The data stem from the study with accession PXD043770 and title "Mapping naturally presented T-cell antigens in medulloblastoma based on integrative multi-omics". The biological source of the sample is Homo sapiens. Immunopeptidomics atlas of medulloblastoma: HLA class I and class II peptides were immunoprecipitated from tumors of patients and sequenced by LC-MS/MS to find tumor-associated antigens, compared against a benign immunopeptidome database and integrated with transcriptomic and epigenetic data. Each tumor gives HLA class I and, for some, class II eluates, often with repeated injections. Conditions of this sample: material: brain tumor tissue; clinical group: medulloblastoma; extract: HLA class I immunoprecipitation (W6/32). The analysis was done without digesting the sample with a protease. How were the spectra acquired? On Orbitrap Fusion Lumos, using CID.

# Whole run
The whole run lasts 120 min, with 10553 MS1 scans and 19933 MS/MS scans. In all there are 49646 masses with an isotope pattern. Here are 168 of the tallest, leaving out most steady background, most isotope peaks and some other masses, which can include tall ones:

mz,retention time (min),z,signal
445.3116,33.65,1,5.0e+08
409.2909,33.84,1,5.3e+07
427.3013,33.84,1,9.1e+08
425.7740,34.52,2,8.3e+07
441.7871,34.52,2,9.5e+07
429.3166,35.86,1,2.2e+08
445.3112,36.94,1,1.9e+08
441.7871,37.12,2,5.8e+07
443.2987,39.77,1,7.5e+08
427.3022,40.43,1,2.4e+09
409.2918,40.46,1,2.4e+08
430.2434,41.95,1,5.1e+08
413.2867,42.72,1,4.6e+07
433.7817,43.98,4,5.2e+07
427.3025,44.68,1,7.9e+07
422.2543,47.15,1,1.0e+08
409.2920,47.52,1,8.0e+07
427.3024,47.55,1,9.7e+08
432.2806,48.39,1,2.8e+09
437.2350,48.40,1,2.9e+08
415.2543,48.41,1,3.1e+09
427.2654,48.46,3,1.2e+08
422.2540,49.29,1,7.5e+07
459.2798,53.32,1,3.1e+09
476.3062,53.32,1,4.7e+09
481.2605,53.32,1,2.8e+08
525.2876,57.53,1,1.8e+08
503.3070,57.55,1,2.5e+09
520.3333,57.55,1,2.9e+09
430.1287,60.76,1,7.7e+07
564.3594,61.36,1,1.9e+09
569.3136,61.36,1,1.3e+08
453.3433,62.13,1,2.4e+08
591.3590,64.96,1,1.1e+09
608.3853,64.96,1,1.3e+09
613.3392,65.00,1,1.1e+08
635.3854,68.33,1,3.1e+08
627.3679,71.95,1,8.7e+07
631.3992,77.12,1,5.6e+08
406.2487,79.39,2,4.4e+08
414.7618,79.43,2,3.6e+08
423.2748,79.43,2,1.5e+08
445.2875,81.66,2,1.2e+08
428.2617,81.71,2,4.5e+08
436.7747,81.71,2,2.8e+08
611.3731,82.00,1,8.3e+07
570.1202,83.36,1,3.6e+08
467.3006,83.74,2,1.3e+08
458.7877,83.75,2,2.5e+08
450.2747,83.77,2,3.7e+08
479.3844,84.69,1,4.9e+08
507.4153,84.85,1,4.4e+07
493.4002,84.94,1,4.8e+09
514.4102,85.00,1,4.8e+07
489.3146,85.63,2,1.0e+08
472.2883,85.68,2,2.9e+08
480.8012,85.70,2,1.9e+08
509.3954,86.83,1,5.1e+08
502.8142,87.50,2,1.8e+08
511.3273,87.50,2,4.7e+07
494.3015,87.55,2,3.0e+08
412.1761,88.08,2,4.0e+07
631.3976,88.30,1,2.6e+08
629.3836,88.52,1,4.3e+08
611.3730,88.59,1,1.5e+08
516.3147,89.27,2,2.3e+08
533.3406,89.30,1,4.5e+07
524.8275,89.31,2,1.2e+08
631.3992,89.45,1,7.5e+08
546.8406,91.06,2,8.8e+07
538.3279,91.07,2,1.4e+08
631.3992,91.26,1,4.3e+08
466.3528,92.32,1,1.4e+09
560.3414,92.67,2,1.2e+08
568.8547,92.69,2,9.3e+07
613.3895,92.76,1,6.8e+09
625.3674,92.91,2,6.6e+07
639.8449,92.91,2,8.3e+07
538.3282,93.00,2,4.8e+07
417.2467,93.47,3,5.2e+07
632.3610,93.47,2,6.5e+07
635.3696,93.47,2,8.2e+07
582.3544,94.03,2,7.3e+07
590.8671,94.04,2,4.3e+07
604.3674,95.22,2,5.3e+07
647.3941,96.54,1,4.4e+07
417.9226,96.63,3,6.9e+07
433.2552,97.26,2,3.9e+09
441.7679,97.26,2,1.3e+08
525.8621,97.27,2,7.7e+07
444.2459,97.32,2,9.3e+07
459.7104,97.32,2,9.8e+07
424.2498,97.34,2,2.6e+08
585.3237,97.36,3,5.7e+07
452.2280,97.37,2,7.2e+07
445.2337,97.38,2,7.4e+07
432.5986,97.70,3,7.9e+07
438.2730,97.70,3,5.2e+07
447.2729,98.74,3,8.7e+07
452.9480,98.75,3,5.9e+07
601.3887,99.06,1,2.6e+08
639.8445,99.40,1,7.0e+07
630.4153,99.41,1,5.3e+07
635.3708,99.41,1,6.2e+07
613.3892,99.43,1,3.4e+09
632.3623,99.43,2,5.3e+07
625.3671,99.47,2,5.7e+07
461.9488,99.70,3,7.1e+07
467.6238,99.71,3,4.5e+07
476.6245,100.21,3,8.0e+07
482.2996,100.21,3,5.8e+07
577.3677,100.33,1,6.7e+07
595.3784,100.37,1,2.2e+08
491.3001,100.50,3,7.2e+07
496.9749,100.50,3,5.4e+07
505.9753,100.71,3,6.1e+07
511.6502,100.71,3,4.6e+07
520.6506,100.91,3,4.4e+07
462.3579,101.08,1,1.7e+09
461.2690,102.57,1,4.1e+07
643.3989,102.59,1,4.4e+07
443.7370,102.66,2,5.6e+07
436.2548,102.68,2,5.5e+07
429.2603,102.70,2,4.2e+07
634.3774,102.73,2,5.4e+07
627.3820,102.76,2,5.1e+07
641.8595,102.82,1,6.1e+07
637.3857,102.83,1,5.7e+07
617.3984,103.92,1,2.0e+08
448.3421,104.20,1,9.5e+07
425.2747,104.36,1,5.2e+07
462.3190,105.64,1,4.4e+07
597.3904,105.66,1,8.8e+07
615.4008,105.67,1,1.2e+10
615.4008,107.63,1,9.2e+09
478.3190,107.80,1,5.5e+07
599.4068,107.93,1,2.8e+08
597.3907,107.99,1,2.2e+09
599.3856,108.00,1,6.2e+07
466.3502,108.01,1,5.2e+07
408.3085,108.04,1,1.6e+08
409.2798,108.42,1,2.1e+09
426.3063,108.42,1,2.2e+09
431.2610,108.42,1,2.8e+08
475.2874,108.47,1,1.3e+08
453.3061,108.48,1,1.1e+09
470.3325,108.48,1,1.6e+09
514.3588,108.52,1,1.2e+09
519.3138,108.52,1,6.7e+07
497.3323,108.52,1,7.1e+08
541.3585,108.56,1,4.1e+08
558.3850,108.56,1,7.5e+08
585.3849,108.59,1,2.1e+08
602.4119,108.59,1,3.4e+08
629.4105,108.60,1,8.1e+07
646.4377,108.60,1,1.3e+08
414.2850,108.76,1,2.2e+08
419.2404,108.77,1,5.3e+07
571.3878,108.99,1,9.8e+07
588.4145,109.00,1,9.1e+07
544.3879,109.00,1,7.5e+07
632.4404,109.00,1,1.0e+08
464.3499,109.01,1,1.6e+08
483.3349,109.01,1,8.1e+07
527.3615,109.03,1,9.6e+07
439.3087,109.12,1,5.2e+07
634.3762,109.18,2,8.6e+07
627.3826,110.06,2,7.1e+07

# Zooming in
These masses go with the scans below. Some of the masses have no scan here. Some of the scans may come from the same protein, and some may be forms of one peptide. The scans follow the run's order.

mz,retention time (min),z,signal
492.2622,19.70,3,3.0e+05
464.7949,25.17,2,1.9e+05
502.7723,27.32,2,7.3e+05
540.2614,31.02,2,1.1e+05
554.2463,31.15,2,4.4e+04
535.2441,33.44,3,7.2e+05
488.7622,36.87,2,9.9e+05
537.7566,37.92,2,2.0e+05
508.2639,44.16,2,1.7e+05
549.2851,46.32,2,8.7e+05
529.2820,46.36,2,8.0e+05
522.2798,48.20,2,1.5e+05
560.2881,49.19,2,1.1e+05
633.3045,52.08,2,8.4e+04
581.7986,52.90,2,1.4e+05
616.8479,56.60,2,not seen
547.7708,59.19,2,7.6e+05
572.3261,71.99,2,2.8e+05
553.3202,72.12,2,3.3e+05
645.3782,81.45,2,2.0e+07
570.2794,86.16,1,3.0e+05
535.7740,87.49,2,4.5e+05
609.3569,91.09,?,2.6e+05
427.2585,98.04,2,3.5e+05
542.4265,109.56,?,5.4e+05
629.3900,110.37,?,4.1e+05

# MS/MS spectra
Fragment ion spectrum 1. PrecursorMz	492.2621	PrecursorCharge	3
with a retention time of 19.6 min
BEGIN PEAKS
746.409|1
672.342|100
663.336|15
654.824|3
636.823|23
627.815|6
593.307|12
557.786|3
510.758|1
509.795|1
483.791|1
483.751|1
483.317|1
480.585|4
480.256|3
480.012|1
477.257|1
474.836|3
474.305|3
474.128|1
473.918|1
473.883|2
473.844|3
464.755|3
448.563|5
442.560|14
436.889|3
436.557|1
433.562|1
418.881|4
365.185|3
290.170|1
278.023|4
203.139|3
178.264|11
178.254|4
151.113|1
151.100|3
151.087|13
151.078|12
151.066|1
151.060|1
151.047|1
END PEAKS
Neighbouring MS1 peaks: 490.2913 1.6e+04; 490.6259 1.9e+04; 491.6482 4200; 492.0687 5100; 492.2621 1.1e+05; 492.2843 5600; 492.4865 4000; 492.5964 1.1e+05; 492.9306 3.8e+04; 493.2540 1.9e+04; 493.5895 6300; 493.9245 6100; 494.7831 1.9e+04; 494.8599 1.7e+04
Candidate peptides: {"SGRTQAQTRQASAL": 0.90}
Marked peaks:
203.139: y2
290.170: y3
365.185: b7²⁺
557.786: b10²⁺
593.307: b11²⁺
627.815: b12-H2O²⁺
636.823: b12²⁺
663.336: b13-H2O²⁺
672.342: b13²⁺
746.409: y7

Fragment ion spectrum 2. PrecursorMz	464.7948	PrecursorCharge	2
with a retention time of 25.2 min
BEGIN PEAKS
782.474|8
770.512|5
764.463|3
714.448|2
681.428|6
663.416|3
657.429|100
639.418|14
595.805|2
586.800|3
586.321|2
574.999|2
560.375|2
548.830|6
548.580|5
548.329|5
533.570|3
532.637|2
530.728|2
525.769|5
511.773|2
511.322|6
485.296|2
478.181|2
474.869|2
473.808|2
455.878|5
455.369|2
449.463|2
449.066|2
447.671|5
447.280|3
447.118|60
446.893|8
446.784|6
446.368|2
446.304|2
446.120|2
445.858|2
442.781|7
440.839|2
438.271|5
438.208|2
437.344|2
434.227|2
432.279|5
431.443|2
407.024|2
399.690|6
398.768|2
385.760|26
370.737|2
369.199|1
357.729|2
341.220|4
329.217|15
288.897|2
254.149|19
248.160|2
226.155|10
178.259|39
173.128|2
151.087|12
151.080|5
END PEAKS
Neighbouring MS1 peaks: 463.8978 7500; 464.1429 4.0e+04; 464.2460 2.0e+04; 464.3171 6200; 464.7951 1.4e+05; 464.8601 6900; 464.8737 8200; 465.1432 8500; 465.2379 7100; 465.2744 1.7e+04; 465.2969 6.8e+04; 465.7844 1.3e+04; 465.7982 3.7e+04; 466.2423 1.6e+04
Candidate peptides: {"GTLPKALTK": 0.99}
Marked peaks:
226.155: int(PK)
248.160: y2
254.149: b3-H2O
329.217: y6²⁺
341.220: b7²⁺
385.760: y7²⁺
432.279: y4
511.322: int(PKALT)
560.375: y5
639.418: y6-H2O
657.429: y6
663.416: b7-H2O
681.428: b7
764.463: b8-H2O
770.512: y7
782.474: b8

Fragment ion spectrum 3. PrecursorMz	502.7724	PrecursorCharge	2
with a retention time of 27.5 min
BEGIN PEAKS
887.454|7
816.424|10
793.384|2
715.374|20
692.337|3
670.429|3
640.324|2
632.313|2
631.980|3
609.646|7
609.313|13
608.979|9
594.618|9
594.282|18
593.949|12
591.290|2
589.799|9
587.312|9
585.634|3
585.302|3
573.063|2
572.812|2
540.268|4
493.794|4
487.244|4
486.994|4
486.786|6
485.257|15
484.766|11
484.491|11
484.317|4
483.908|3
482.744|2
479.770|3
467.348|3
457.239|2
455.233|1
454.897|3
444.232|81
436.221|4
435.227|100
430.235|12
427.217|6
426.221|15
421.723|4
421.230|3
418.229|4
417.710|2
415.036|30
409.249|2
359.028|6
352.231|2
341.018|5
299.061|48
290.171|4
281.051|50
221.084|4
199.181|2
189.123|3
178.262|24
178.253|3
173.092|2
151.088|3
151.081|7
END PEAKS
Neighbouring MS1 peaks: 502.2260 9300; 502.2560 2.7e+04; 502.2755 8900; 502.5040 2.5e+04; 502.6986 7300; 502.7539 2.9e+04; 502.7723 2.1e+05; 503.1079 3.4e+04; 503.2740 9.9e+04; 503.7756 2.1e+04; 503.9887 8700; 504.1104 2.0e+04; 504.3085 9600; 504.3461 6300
Candidate peptides: {"TSREIQTAV": 0.98}
Marked peaks:
189.123: y2
290.171: y3
418.229: y4
435.227: b8-H2O²⁺
444.232: b8²⁺
587.312: b5
715.374: b6
816.424: b7
887.454: b8

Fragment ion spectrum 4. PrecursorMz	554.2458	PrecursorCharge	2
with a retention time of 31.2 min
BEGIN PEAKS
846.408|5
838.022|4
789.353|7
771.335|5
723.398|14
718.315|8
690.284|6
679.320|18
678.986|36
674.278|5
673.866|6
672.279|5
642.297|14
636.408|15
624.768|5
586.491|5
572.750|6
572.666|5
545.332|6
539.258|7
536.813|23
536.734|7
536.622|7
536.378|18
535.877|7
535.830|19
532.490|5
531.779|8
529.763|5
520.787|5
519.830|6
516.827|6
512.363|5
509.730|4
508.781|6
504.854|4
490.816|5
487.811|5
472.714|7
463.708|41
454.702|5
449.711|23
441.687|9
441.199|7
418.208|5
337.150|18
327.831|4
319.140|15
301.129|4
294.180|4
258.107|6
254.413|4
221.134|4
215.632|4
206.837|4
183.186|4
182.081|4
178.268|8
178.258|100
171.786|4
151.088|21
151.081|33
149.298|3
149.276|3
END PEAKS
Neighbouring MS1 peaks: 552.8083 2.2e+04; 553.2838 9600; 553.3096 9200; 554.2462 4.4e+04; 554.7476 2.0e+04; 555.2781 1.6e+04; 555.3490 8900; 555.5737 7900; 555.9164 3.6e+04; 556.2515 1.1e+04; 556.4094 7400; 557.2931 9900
Candidate peptides: {"[-17.0265]-QPQESHVHY": 0.99}
Marked peaks:
182.081: y1
301.129: y2-H2O
319.140: y2
337.150: b3
418.208: y3
441.199: y7-H2O²⁺
441.687: y7-NH3²⁺
454.702: b8-H2O²⁺
463.708: b8²⁺
642.297: y5
672.279: b6-H2O
690.284: b6
771.335: y6
789.353: b7

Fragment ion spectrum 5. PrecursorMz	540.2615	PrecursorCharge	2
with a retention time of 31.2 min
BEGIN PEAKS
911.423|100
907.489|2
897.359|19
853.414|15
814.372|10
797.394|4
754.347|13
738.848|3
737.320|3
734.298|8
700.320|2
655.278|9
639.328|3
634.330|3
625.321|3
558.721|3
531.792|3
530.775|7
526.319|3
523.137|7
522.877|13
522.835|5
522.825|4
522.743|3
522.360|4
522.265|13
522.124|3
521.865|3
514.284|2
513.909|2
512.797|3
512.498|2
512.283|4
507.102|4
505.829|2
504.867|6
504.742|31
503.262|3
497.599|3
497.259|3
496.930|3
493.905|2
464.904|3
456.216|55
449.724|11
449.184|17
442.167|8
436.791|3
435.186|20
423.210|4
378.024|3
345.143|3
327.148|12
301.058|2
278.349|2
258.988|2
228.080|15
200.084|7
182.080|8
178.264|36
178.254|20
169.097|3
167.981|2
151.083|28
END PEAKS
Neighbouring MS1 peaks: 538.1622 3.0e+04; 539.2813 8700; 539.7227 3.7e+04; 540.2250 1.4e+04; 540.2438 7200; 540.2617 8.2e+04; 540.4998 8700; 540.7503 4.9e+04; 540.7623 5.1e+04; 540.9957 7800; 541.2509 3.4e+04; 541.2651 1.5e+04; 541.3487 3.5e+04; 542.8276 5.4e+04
Candidate peptides: {"APPPRDYTY": 0.99}
Marked peaks:
169.097: b2
182.080: y1
449.724: b8²⁺
456.216: y7²⁺
504.742: y8²⁺
634.330: b6
797.394: b7
814.372: y6
911.423: y7

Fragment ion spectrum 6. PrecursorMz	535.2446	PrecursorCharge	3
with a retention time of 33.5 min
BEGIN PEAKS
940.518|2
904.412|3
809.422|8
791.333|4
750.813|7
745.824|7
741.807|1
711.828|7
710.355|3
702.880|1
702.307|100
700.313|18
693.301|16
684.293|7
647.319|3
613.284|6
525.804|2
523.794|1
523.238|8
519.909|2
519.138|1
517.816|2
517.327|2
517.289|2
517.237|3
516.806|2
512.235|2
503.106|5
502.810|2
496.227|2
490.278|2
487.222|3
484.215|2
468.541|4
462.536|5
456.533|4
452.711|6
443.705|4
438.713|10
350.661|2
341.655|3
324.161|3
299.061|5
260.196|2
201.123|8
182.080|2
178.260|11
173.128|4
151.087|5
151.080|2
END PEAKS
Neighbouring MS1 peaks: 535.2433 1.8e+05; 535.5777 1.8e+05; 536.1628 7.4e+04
Candidate peptides: {"LSPRDDGYSTKDSY": 0.90}
Marked peaks:
173.128: a2
182.080: y1
201.123: b2
341.655: y6-H2O²⁺
350.661: y6²⁺
443.705: b8-H2O²⁺
452.711: b8²⁺
468.541: y12³⁺
484.215: int(PRDD)
487.222: b9-H2O²⁺
496.227: b9²⁺
512.235: y4
613.284: y5
693.301: y12-H2O²⁺
700.313: y6
702.307: y12²⁺
711.828: b13²⁺
745.824: y13²⁺
904.412: b8

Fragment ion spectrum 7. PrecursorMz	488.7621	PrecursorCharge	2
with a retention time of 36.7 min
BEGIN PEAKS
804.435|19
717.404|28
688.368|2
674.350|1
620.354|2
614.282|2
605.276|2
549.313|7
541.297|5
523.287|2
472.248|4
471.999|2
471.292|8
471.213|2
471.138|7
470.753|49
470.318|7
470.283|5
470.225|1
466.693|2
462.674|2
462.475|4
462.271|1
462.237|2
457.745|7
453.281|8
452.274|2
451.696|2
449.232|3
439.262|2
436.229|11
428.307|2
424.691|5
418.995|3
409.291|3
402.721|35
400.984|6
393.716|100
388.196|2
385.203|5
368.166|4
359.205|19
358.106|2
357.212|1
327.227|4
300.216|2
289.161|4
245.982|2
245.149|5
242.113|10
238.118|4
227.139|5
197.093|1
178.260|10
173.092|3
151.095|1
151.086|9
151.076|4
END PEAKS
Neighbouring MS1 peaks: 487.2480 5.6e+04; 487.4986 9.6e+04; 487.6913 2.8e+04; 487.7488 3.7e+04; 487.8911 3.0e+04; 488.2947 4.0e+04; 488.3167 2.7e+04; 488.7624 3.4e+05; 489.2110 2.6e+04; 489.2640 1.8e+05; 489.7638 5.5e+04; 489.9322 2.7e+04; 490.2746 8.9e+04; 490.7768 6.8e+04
Candidate peptides: {"ATSPALFNR": 0.99}
Marked peaks:
173.092: b2
242.113: b3-H2O
289.161: y2
359.205: y6²⁺
393.716: y7-H2O²⁺
402.721: y7²⁺
436.229: y3
523.287: b6-H2O
541.297: b6
549.313: y4
620.354: y5
688.368: b7
717.404: y6
804.435: y7

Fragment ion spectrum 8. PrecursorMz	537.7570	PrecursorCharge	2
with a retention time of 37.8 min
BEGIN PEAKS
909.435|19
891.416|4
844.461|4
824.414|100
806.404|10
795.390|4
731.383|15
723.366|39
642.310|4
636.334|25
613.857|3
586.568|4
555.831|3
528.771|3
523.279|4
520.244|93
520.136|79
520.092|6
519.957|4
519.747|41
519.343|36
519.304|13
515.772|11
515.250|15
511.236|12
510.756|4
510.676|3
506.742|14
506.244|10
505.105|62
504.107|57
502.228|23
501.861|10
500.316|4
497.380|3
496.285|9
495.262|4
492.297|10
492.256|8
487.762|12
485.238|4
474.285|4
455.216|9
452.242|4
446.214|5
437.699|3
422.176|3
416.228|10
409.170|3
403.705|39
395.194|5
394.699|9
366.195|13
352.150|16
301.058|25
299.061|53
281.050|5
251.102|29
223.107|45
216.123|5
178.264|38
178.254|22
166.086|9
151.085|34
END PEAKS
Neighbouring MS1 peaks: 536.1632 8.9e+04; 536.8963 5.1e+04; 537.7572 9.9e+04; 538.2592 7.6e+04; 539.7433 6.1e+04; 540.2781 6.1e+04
Candidate peptides: {"SYTSVKENF": 0.99}
Marked peaks:
166.086: y1
223.107: a2
251.102: b2
352.150: b3
403.705: y7-H2O²⁺
409.170: y3
446.214: b8-H2O²⁺
455.216: b8²⁺
485.238: y8-H2O²⁺
520.244: b5-H2O
636.334: y5
723.366: y6
795.390: b7
806.404: y7-H2O
824.414: y7
891.416: b8-H2O
909.435: b8

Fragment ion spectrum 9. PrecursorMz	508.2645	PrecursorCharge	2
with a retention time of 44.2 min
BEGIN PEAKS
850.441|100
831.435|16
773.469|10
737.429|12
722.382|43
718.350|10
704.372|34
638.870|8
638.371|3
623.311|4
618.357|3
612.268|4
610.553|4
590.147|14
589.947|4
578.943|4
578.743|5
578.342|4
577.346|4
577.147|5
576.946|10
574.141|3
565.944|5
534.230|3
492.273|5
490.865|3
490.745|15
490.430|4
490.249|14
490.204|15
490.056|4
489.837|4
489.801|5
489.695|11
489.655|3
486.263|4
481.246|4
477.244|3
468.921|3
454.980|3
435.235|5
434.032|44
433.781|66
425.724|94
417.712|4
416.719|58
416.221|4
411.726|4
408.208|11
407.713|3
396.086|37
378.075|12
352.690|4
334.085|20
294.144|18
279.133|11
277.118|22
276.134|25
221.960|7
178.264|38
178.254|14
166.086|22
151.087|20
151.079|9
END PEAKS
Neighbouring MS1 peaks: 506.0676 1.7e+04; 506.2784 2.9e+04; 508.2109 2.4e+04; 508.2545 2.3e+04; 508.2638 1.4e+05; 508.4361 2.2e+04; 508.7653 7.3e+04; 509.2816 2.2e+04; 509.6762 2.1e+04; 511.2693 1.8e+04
Candidate peptides: {"SPIHTSVQF": 0.99}
Marked peaks:
166.086: y1
276.134: y2-H2O
277.118: y2-NH3
294.144: y2
352.690: b7-H2O²⁺
416.221: y7²⁺
416.719: b8-H2O²⁺
425.724: b8²⁺
435.235: b4
623.311: b6
704.372: b7-H2O
718.350: y6
722.382: b7
831.435: y7
850.441: b8

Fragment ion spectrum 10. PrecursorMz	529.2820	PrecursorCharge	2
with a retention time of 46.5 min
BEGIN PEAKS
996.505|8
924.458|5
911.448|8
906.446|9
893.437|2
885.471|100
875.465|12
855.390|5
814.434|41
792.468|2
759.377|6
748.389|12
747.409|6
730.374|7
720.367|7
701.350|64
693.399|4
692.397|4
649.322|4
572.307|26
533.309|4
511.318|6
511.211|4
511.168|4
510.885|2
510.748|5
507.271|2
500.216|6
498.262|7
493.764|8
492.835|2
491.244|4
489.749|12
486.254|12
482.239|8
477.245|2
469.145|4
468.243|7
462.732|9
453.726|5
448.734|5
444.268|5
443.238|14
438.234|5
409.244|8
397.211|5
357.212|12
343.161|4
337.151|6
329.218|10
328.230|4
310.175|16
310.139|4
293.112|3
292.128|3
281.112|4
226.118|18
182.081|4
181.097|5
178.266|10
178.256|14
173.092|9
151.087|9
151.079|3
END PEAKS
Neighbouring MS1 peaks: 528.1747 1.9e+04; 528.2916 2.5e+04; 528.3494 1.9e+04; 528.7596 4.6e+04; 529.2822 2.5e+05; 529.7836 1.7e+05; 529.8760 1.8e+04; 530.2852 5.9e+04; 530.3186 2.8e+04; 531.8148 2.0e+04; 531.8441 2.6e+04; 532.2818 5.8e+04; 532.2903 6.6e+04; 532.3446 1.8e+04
Candidate peptides: {"ATALEYVYK": 0.99}
Marked peaks:
173.092: b2
226.118: b3-H2O
293.112: int(EY)
310.175: y2
329.218: a4
357.212: b4
409.244: y3
443.238: y7²⁺
468.243: b5-H2O
486.254: b5
493.764: y8²⁺
572.307: y4
649.322: b6
701.350: y5
730.374: b7-H2O
748.389: b7
814.434: y6
885.471: y7
893.437: b8-H2O
911.448: b8

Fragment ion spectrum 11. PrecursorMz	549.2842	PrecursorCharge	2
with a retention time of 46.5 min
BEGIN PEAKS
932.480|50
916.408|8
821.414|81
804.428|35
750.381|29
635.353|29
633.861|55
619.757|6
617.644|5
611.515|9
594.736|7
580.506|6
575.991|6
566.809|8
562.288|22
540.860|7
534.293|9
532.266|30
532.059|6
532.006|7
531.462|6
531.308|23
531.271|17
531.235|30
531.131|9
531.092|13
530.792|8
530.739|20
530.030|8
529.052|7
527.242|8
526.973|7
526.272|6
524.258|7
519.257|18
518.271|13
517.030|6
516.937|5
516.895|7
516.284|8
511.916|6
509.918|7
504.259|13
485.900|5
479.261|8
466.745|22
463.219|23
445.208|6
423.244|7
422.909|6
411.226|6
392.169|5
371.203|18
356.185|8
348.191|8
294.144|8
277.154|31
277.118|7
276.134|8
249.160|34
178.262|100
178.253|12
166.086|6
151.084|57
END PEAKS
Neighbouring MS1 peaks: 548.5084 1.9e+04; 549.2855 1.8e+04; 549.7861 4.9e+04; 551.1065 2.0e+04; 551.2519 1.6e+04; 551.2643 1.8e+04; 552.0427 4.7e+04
Candidate peptides: {"LYADVGGKQF": 0.99}
Marked peaks:
166.086: y1
249.160: a2
276.134: y2-H2O
277.118: y2-NH3
277.154: b2
294.144: y2
348.191: b3
371.203: int(GGKQ)
445.208: b4-H2O
463.219: b4
466.745: b9²⁺
479.261: y4
519.257: y5-NH3
534.293: a5
562.288: b5
635.353: y6
750.381: y7
804.428: b8
821.414: y8
932.480: b9

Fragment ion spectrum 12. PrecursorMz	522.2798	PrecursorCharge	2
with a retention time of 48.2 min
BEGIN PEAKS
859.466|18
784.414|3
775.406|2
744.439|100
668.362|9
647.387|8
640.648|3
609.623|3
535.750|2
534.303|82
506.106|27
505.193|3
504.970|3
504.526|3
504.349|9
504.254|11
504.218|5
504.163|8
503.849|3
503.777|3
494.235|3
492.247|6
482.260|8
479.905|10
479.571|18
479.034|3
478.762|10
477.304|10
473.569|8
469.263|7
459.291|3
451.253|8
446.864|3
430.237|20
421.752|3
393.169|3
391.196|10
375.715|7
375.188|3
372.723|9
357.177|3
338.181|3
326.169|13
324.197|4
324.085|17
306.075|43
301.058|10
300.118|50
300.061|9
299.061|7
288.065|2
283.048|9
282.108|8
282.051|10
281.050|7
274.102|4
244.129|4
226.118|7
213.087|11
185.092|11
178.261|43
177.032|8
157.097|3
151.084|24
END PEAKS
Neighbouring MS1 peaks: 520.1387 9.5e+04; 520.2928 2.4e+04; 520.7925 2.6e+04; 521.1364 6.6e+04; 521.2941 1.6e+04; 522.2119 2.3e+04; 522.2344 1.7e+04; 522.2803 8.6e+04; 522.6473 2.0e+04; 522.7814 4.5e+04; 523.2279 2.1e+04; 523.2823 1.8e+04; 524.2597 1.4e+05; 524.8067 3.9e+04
Candidate peptides: {"SPDPLPVRY": 0.99}
Marked peaks:
157.097: a2
185.092: b2
213.087: int(PD)
282.108: b3-H2O
300.118: b3
324.197: y5²⁺
326.169: int(DPL)
338.181: y2
372.723: y6²⁺
430.237: y7²⁺
478.762: y8²⁺
492.247: b5-H2O
534.303: y4
647.387: y5
744.439: y6
859.466: y7

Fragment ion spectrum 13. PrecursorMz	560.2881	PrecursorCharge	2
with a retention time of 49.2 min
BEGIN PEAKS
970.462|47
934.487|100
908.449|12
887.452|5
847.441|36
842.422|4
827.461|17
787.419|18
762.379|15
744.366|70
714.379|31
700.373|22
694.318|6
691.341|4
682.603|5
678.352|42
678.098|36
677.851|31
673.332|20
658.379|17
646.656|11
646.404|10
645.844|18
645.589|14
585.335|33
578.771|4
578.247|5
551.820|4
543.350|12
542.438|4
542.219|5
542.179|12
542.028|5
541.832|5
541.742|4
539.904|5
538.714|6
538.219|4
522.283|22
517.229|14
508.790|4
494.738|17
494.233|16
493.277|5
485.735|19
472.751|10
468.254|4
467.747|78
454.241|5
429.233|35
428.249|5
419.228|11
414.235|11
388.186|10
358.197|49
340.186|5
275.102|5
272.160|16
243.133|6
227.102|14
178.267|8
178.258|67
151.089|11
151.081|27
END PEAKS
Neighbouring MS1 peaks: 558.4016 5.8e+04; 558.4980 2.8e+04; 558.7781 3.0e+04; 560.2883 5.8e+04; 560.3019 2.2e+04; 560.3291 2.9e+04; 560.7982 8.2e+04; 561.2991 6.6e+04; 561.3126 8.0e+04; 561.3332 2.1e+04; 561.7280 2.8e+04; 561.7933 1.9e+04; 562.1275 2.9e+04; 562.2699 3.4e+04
Candidate peptides: {"EYLERAPEL": 0.99}
Marked peaks:
243.133: y2-H2O
275.102: b2-H2O
340.186: y3-H2O
358.197: y3
388.186: b3-H2O
414.235: y7²⁺
429.233: y4
454.241: int(ERAP)
485.735: b8-H2O²⁺
494.738: b8²⁺
517.229: b4-H2O
585.335: y5
673.332: b5-H2O
691.341: b5
714.379: y6
744.366: b6-H2O
762.379: b6
827.461: y7
970.462: b8-H2O
Probably mixed in: SVFEDPVISK (2+), giving y5 543.350, b5 578.247, y6 658.379, y7 787.419, b8 887.452, y8 934.487

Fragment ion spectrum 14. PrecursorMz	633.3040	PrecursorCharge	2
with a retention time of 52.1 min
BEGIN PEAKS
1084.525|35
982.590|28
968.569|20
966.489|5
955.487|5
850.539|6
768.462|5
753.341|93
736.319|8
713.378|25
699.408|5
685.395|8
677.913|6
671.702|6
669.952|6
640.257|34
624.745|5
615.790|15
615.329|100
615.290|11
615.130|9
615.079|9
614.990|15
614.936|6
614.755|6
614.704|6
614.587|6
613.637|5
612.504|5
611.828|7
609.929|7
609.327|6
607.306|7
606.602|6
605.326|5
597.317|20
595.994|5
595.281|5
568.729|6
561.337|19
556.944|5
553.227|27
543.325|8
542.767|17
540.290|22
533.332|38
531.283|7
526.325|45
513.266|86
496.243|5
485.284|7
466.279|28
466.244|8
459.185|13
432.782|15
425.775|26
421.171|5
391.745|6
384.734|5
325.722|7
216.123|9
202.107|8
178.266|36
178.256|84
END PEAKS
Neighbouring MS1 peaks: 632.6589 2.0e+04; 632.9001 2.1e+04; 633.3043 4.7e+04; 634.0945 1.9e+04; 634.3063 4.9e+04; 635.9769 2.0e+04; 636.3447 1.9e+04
Candidate peptides: {"QAEAILSNQEY": 0.99}
Marked peaks:
421.171: y3-H2O
459.185: int(SNQE)
496.243: b5-NH3
513.266: b5
553.227: y4
609.327: b6-NH3
640.257: y5
713.378: b7
736.319: y6-NH3
753.341: y6
955.487: b9
1084.525: b10

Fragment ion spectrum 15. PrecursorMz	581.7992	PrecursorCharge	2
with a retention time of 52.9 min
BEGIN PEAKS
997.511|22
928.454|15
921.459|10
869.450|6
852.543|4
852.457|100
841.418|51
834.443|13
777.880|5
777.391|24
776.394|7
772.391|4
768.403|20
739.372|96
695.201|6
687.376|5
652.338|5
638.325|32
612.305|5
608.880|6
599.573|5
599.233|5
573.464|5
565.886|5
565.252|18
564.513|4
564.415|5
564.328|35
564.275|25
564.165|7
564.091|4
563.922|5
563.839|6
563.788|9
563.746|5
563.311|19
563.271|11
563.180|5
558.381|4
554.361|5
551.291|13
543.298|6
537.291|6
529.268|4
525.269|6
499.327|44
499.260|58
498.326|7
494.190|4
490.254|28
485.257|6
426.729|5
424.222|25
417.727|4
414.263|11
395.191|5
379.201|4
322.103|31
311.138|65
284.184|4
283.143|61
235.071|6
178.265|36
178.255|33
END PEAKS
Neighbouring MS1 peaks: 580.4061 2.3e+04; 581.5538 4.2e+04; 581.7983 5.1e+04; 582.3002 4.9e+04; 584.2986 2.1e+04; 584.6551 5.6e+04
Candidate peptides: {"FYITSRTQF": 0.99}
Marked peaks:
283.143: a2
311.138: b2
395.191: y3
417.727: y7-H2O²⁺
424.222: b3
426.729: y7²⁺
490.254: b8-H2O²⁺
499.260: b8²⁺
525.269: b4
551.291: y4
612.305: b5
638.325: y5
739.372: y6
768.403: b6
834.443: y7-H2O
852.457: y7
869.450: b7
997.511: b8

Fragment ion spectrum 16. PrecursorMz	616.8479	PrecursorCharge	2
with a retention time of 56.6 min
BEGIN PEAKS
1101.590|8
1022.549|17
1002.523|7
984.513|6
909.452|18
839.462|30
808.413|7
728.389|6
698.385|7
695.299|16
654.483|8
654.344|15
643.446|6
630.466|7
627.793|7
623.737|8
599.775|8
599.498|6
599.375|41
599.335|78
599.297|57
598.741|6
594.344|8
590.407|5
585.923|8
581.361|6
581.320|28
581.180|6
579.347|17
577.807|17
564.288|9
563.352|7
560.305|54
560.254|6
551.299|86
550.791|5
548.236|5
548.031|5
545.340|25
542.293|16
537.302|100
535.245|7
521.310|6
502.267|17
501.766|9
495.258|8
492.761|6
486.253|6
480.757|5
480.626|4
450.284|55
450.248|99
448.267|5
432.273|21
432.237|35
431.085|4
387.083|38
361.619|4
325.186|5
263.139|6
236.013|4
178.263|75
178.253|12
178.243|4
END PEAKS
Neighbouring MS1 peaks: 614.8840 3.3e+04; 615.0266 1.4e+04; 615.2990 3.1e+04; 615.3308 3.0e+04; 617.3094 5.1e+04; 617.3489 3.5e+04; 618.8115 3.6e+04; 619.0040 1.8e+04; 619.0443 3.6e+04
Candidate peptides: {"IPLTNDGKYVL": 0.99}
Marked peaks:
492.761: b9-H2O²⁺
501.766: b9²⁺
521.310: b5-H2O
542.293: b10-H2O²⁺
551.299: b10²⁺
560.305: y10²⁺
579.347: y5
654.344: b6
808.413: y7
839.462: b8
984.513: b9-H2O
1002.523: b9
1022.549: y9
1101.590: b10

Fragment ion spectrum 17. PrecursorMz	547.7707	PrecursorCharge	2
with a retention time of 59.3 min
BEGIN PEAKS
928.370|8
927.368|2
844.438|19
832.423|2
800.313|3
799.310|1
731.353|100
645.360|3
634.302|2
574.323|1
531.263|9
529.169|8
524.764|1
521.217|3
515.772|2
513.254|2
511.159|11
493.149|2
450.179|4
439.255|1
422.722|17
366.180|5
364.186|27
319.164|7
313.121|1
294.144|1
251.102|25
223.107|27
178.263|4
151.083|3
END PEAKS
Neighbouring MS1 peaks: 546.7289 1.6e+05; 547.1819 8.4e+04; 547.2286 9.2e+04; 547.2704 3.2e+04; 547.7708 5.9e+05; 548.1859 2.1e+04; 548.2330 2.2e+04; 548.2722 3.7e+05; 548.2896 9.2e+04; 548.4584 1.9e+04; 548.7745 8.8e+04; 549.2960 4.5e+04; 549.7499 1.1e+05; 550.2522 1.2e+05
Candidate peptides: {"SYLPLAHM[+15.9949]F": 0.99}
Marked peaks:
223.107: a2
251.102: b2
313.121: y2
364.186: b3
366.180: y6²⁺
422.722: y7²⁺
450.179: y3
515.772: precursor-CH4SO²⁺
521.217: y4
574.323: b5
634.302: y5
645.360: b6
731.353: y6
844.438: y7

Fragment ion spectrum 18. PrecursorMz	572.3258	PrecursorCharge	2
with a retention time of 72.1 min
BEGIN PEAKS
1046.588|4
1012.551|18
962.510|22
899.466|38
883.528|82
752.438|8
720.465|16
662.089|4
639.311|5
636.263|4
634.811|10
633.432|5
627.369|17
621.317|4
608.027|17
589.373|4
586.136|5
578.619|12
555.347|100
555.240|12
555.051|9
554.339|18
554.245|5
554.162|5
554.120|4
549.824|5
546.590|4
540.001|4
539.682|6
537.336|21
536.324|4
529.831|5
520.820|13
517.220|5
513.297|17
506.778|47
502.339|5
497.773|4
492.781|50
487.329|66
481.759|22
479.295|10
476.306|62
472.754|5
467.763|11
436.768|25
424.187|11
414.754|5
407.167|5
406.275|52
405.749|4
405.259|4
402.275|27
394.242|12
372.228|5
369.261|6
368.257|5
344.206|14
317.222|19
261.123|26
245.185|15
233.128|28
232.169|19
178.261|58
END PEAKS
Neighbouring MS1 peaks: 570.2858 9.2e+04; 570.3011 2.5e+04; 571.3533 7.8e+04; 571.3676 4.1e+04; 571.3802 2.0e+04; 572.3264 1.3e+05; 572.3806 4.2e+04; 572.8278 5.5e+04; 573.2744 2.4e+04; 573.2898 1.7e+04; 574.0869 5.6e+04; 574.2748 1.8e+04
Candidate peptides: {"PYYSKFILI": 0.99}
Marked peaks:
233.128: a2
245.185: y2
261.123: b2
317.222: y5²⁺
424.187: b3
487.329: y4-H2O
497.773: b8-H2O²⁺
502.339: int(KFIL)
506.778: b8²⁺
633.432: y5
639.311: b5
720.465: y6
883.528: y7
899.466: b7
1012.551: b8
1046.588: y8

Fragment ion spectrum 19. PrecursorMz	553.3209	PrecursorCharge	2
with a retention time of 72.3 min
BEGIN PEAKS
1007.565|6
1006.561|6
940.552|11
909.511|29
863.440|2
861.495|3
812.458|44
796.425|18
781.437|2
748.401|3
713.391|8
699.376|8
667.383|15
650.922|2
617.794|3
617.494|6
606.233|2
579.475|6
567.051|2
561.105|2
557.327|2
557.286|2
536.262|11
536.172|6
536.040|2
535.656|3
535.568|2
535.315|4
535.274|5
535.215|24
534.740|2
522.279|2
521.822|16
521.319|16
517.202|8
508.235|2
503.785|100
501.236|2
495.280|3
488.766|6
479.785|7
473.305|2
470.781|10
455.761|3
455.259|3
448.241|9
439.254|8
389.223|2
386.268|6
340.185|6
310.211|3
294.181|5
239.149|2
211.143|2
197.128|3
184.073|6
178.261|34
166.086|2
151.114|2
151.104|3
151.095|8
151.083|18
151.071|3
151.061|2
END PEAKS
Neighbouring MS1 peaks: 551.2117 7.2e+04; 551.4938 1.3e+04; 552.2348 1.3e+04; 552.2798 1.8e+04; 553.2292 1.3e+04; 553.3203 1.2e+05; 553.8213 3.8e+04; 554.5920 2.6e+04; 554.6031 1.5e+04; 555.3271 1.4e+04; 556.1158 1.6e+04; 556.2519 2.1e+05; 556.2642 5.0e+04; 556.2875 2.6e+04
Candidate peptides: {"VPLEIM[+15.9949]IKF": 0.99}
Marked peaks:
166.086: y1
197.128: b2
211.143: int(PL)
294.181: y2
310.211: b3
340.185: int(PLE)
389.223: int(M[+15.9949]IK)
439.254: b4
455.259: y7²⁺
470.781: b8²⁺
503.785: y8²⁺
521.319: precursor-CH4SO²⁺
521.822: precursor-CH4SO²⁺+i
667.383: y5
699.376: b6
713.391: int(PLEIM[+15.9949]I)
796.425: y6
812.458: b7
909.511: y7
940.552: b8
1006.561: y8
1007.565: y8+i

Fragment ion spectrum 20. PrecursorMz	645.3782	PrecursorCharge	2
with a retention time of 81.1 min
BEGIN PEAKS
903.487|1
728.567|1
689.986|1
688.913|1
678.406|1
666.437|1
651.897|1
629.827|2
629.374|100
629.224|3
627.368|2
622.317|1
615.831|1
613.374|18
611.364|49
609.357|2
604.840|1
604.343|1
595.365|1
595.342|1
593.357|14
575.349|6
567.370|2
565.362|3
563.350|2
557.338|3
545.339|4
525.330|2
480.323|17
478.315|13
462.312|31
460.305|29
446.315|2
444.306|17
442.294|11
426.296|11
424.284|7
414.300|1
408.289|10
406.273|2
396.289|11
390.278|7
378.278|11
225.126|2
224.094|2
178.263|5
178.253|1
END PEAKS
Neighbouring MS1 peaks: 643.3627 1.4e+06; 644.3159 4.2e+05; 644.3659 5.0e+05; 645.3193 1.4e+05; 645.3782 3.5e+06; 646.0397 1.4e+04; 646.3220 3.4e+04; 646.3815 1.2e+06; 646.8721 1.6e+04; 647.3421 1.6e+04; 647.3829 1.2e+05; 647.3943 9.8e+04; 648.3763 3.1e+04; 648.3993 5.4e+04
Candidate peptides: unidentified

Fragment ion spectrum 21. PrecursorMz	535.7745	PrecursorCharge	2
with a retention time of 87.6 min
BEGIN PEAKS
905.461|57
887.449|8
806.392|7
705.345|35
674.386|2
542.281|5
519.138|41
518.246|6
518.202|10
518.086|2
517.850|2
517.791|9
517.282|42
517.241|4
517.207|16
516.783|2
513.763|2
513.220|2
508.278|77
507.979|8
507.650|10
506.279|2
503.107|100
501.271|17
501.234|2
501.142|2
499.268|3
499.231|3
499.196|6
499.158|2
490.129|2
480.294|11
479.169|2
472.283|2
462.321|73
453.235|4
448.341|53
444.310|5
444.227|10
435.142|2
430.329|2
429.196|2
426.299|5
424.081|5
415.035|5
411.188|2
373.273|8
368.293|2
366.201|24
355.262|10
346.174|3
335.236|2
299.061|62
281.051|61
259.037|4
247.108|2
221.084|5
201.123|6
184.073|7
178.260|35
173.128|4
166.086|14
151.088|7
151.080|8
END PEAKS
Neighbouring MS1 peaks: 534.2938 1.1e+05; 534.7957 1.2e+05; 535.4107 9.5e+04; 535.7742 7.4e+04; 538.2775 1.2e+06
Candidate peptides: {"EALDLYTVF": 0.99}
Marked peaks:
166.086: y1
366.201: y3
411.188: b4-H2O
429.196: b4
542.281: b5
705.345: b6
806.392: b7
887.449: b8-H2O
905.461: b8

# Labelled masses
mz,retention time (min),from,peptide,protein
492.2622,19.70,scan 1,SGRTQAQTRQASAL,EPB41 (or a close relative)
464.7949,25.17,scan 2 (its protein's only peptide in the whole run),GTLPKALTK,KSR1 (rests on one peptide)
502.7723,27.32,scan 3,TSREIQTAV,H2BC14 (or a close relative)
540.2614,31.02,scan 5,APPPRDYTY,RBMX (or a close relative)
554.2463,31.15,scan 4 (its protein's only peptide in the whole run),[-17.0265]-QPQESHVHY,SMIM1 (rests on one peptide)
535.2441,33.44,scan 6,LSPRDDGYSTKDSY,RBMX (or a close relative)
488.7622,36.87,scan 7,ATSPALFNR,DYNC1H1
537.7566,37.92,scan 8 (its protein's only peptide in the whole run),SYTSVKENF,FAM120B (rests on one peptide)
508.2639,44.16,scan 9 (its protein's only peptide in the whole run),SPIHTSVQF,CALCOCO1 (rests on one peptide)
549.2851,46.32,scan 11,LYADVGGKQF,SSR4
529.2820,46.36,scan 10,ATALEYVYK,BLOC1S1
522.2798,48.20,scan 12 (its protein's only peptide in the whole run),SPDPLPVRY,ENGASE (rests on one peptide)
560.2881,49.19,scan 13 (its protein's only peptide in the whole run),EYLERAPEL,XRN1 (rests on one peptide)
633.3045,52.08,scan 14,QAEAILSNQEY,SPTB
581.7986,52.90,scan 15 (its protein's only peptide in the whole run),FYITSRTQF,SRC (rests on one peptide)
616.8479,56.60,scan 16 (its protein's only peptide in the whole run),IPLTNDGKYVL,APPL2 (rests on one peptide)
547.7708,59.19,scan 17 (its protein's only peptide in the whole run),SYLPLAHM[+15.9949]F,ACSL5 (rests on one peptide)
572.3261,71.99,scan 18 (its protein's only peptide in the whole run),PYYSKFILI,ORC5 (rests on one peptide)
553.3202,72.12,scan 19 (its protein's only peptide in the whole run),VPLEIM[+15.9949]IKF,SSB (rests on one peptide)
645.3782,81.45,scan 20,unlabelled,-
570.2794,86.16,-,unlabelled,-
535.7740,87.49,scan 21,EALDLYTVF,SPTB
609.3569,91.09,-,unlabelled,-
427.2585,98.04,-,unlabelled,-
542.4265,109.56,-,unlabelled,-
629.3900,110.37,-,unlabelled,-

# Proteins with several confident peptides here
- Scans 5 and 6: 2 peptides of RNA-binding motif protein, X chromosome (RBMX, P38159). These scans cover residues 207-220 and 235-243 of its 391 residues. Each could also come from a close relative.
- Scans 14 and 21: 2 peptides of Spectrin beta chain, erythrocytic (SPTB, P11277). These scans cover residues 846-854 and 1179-1189 of its 2137 residues.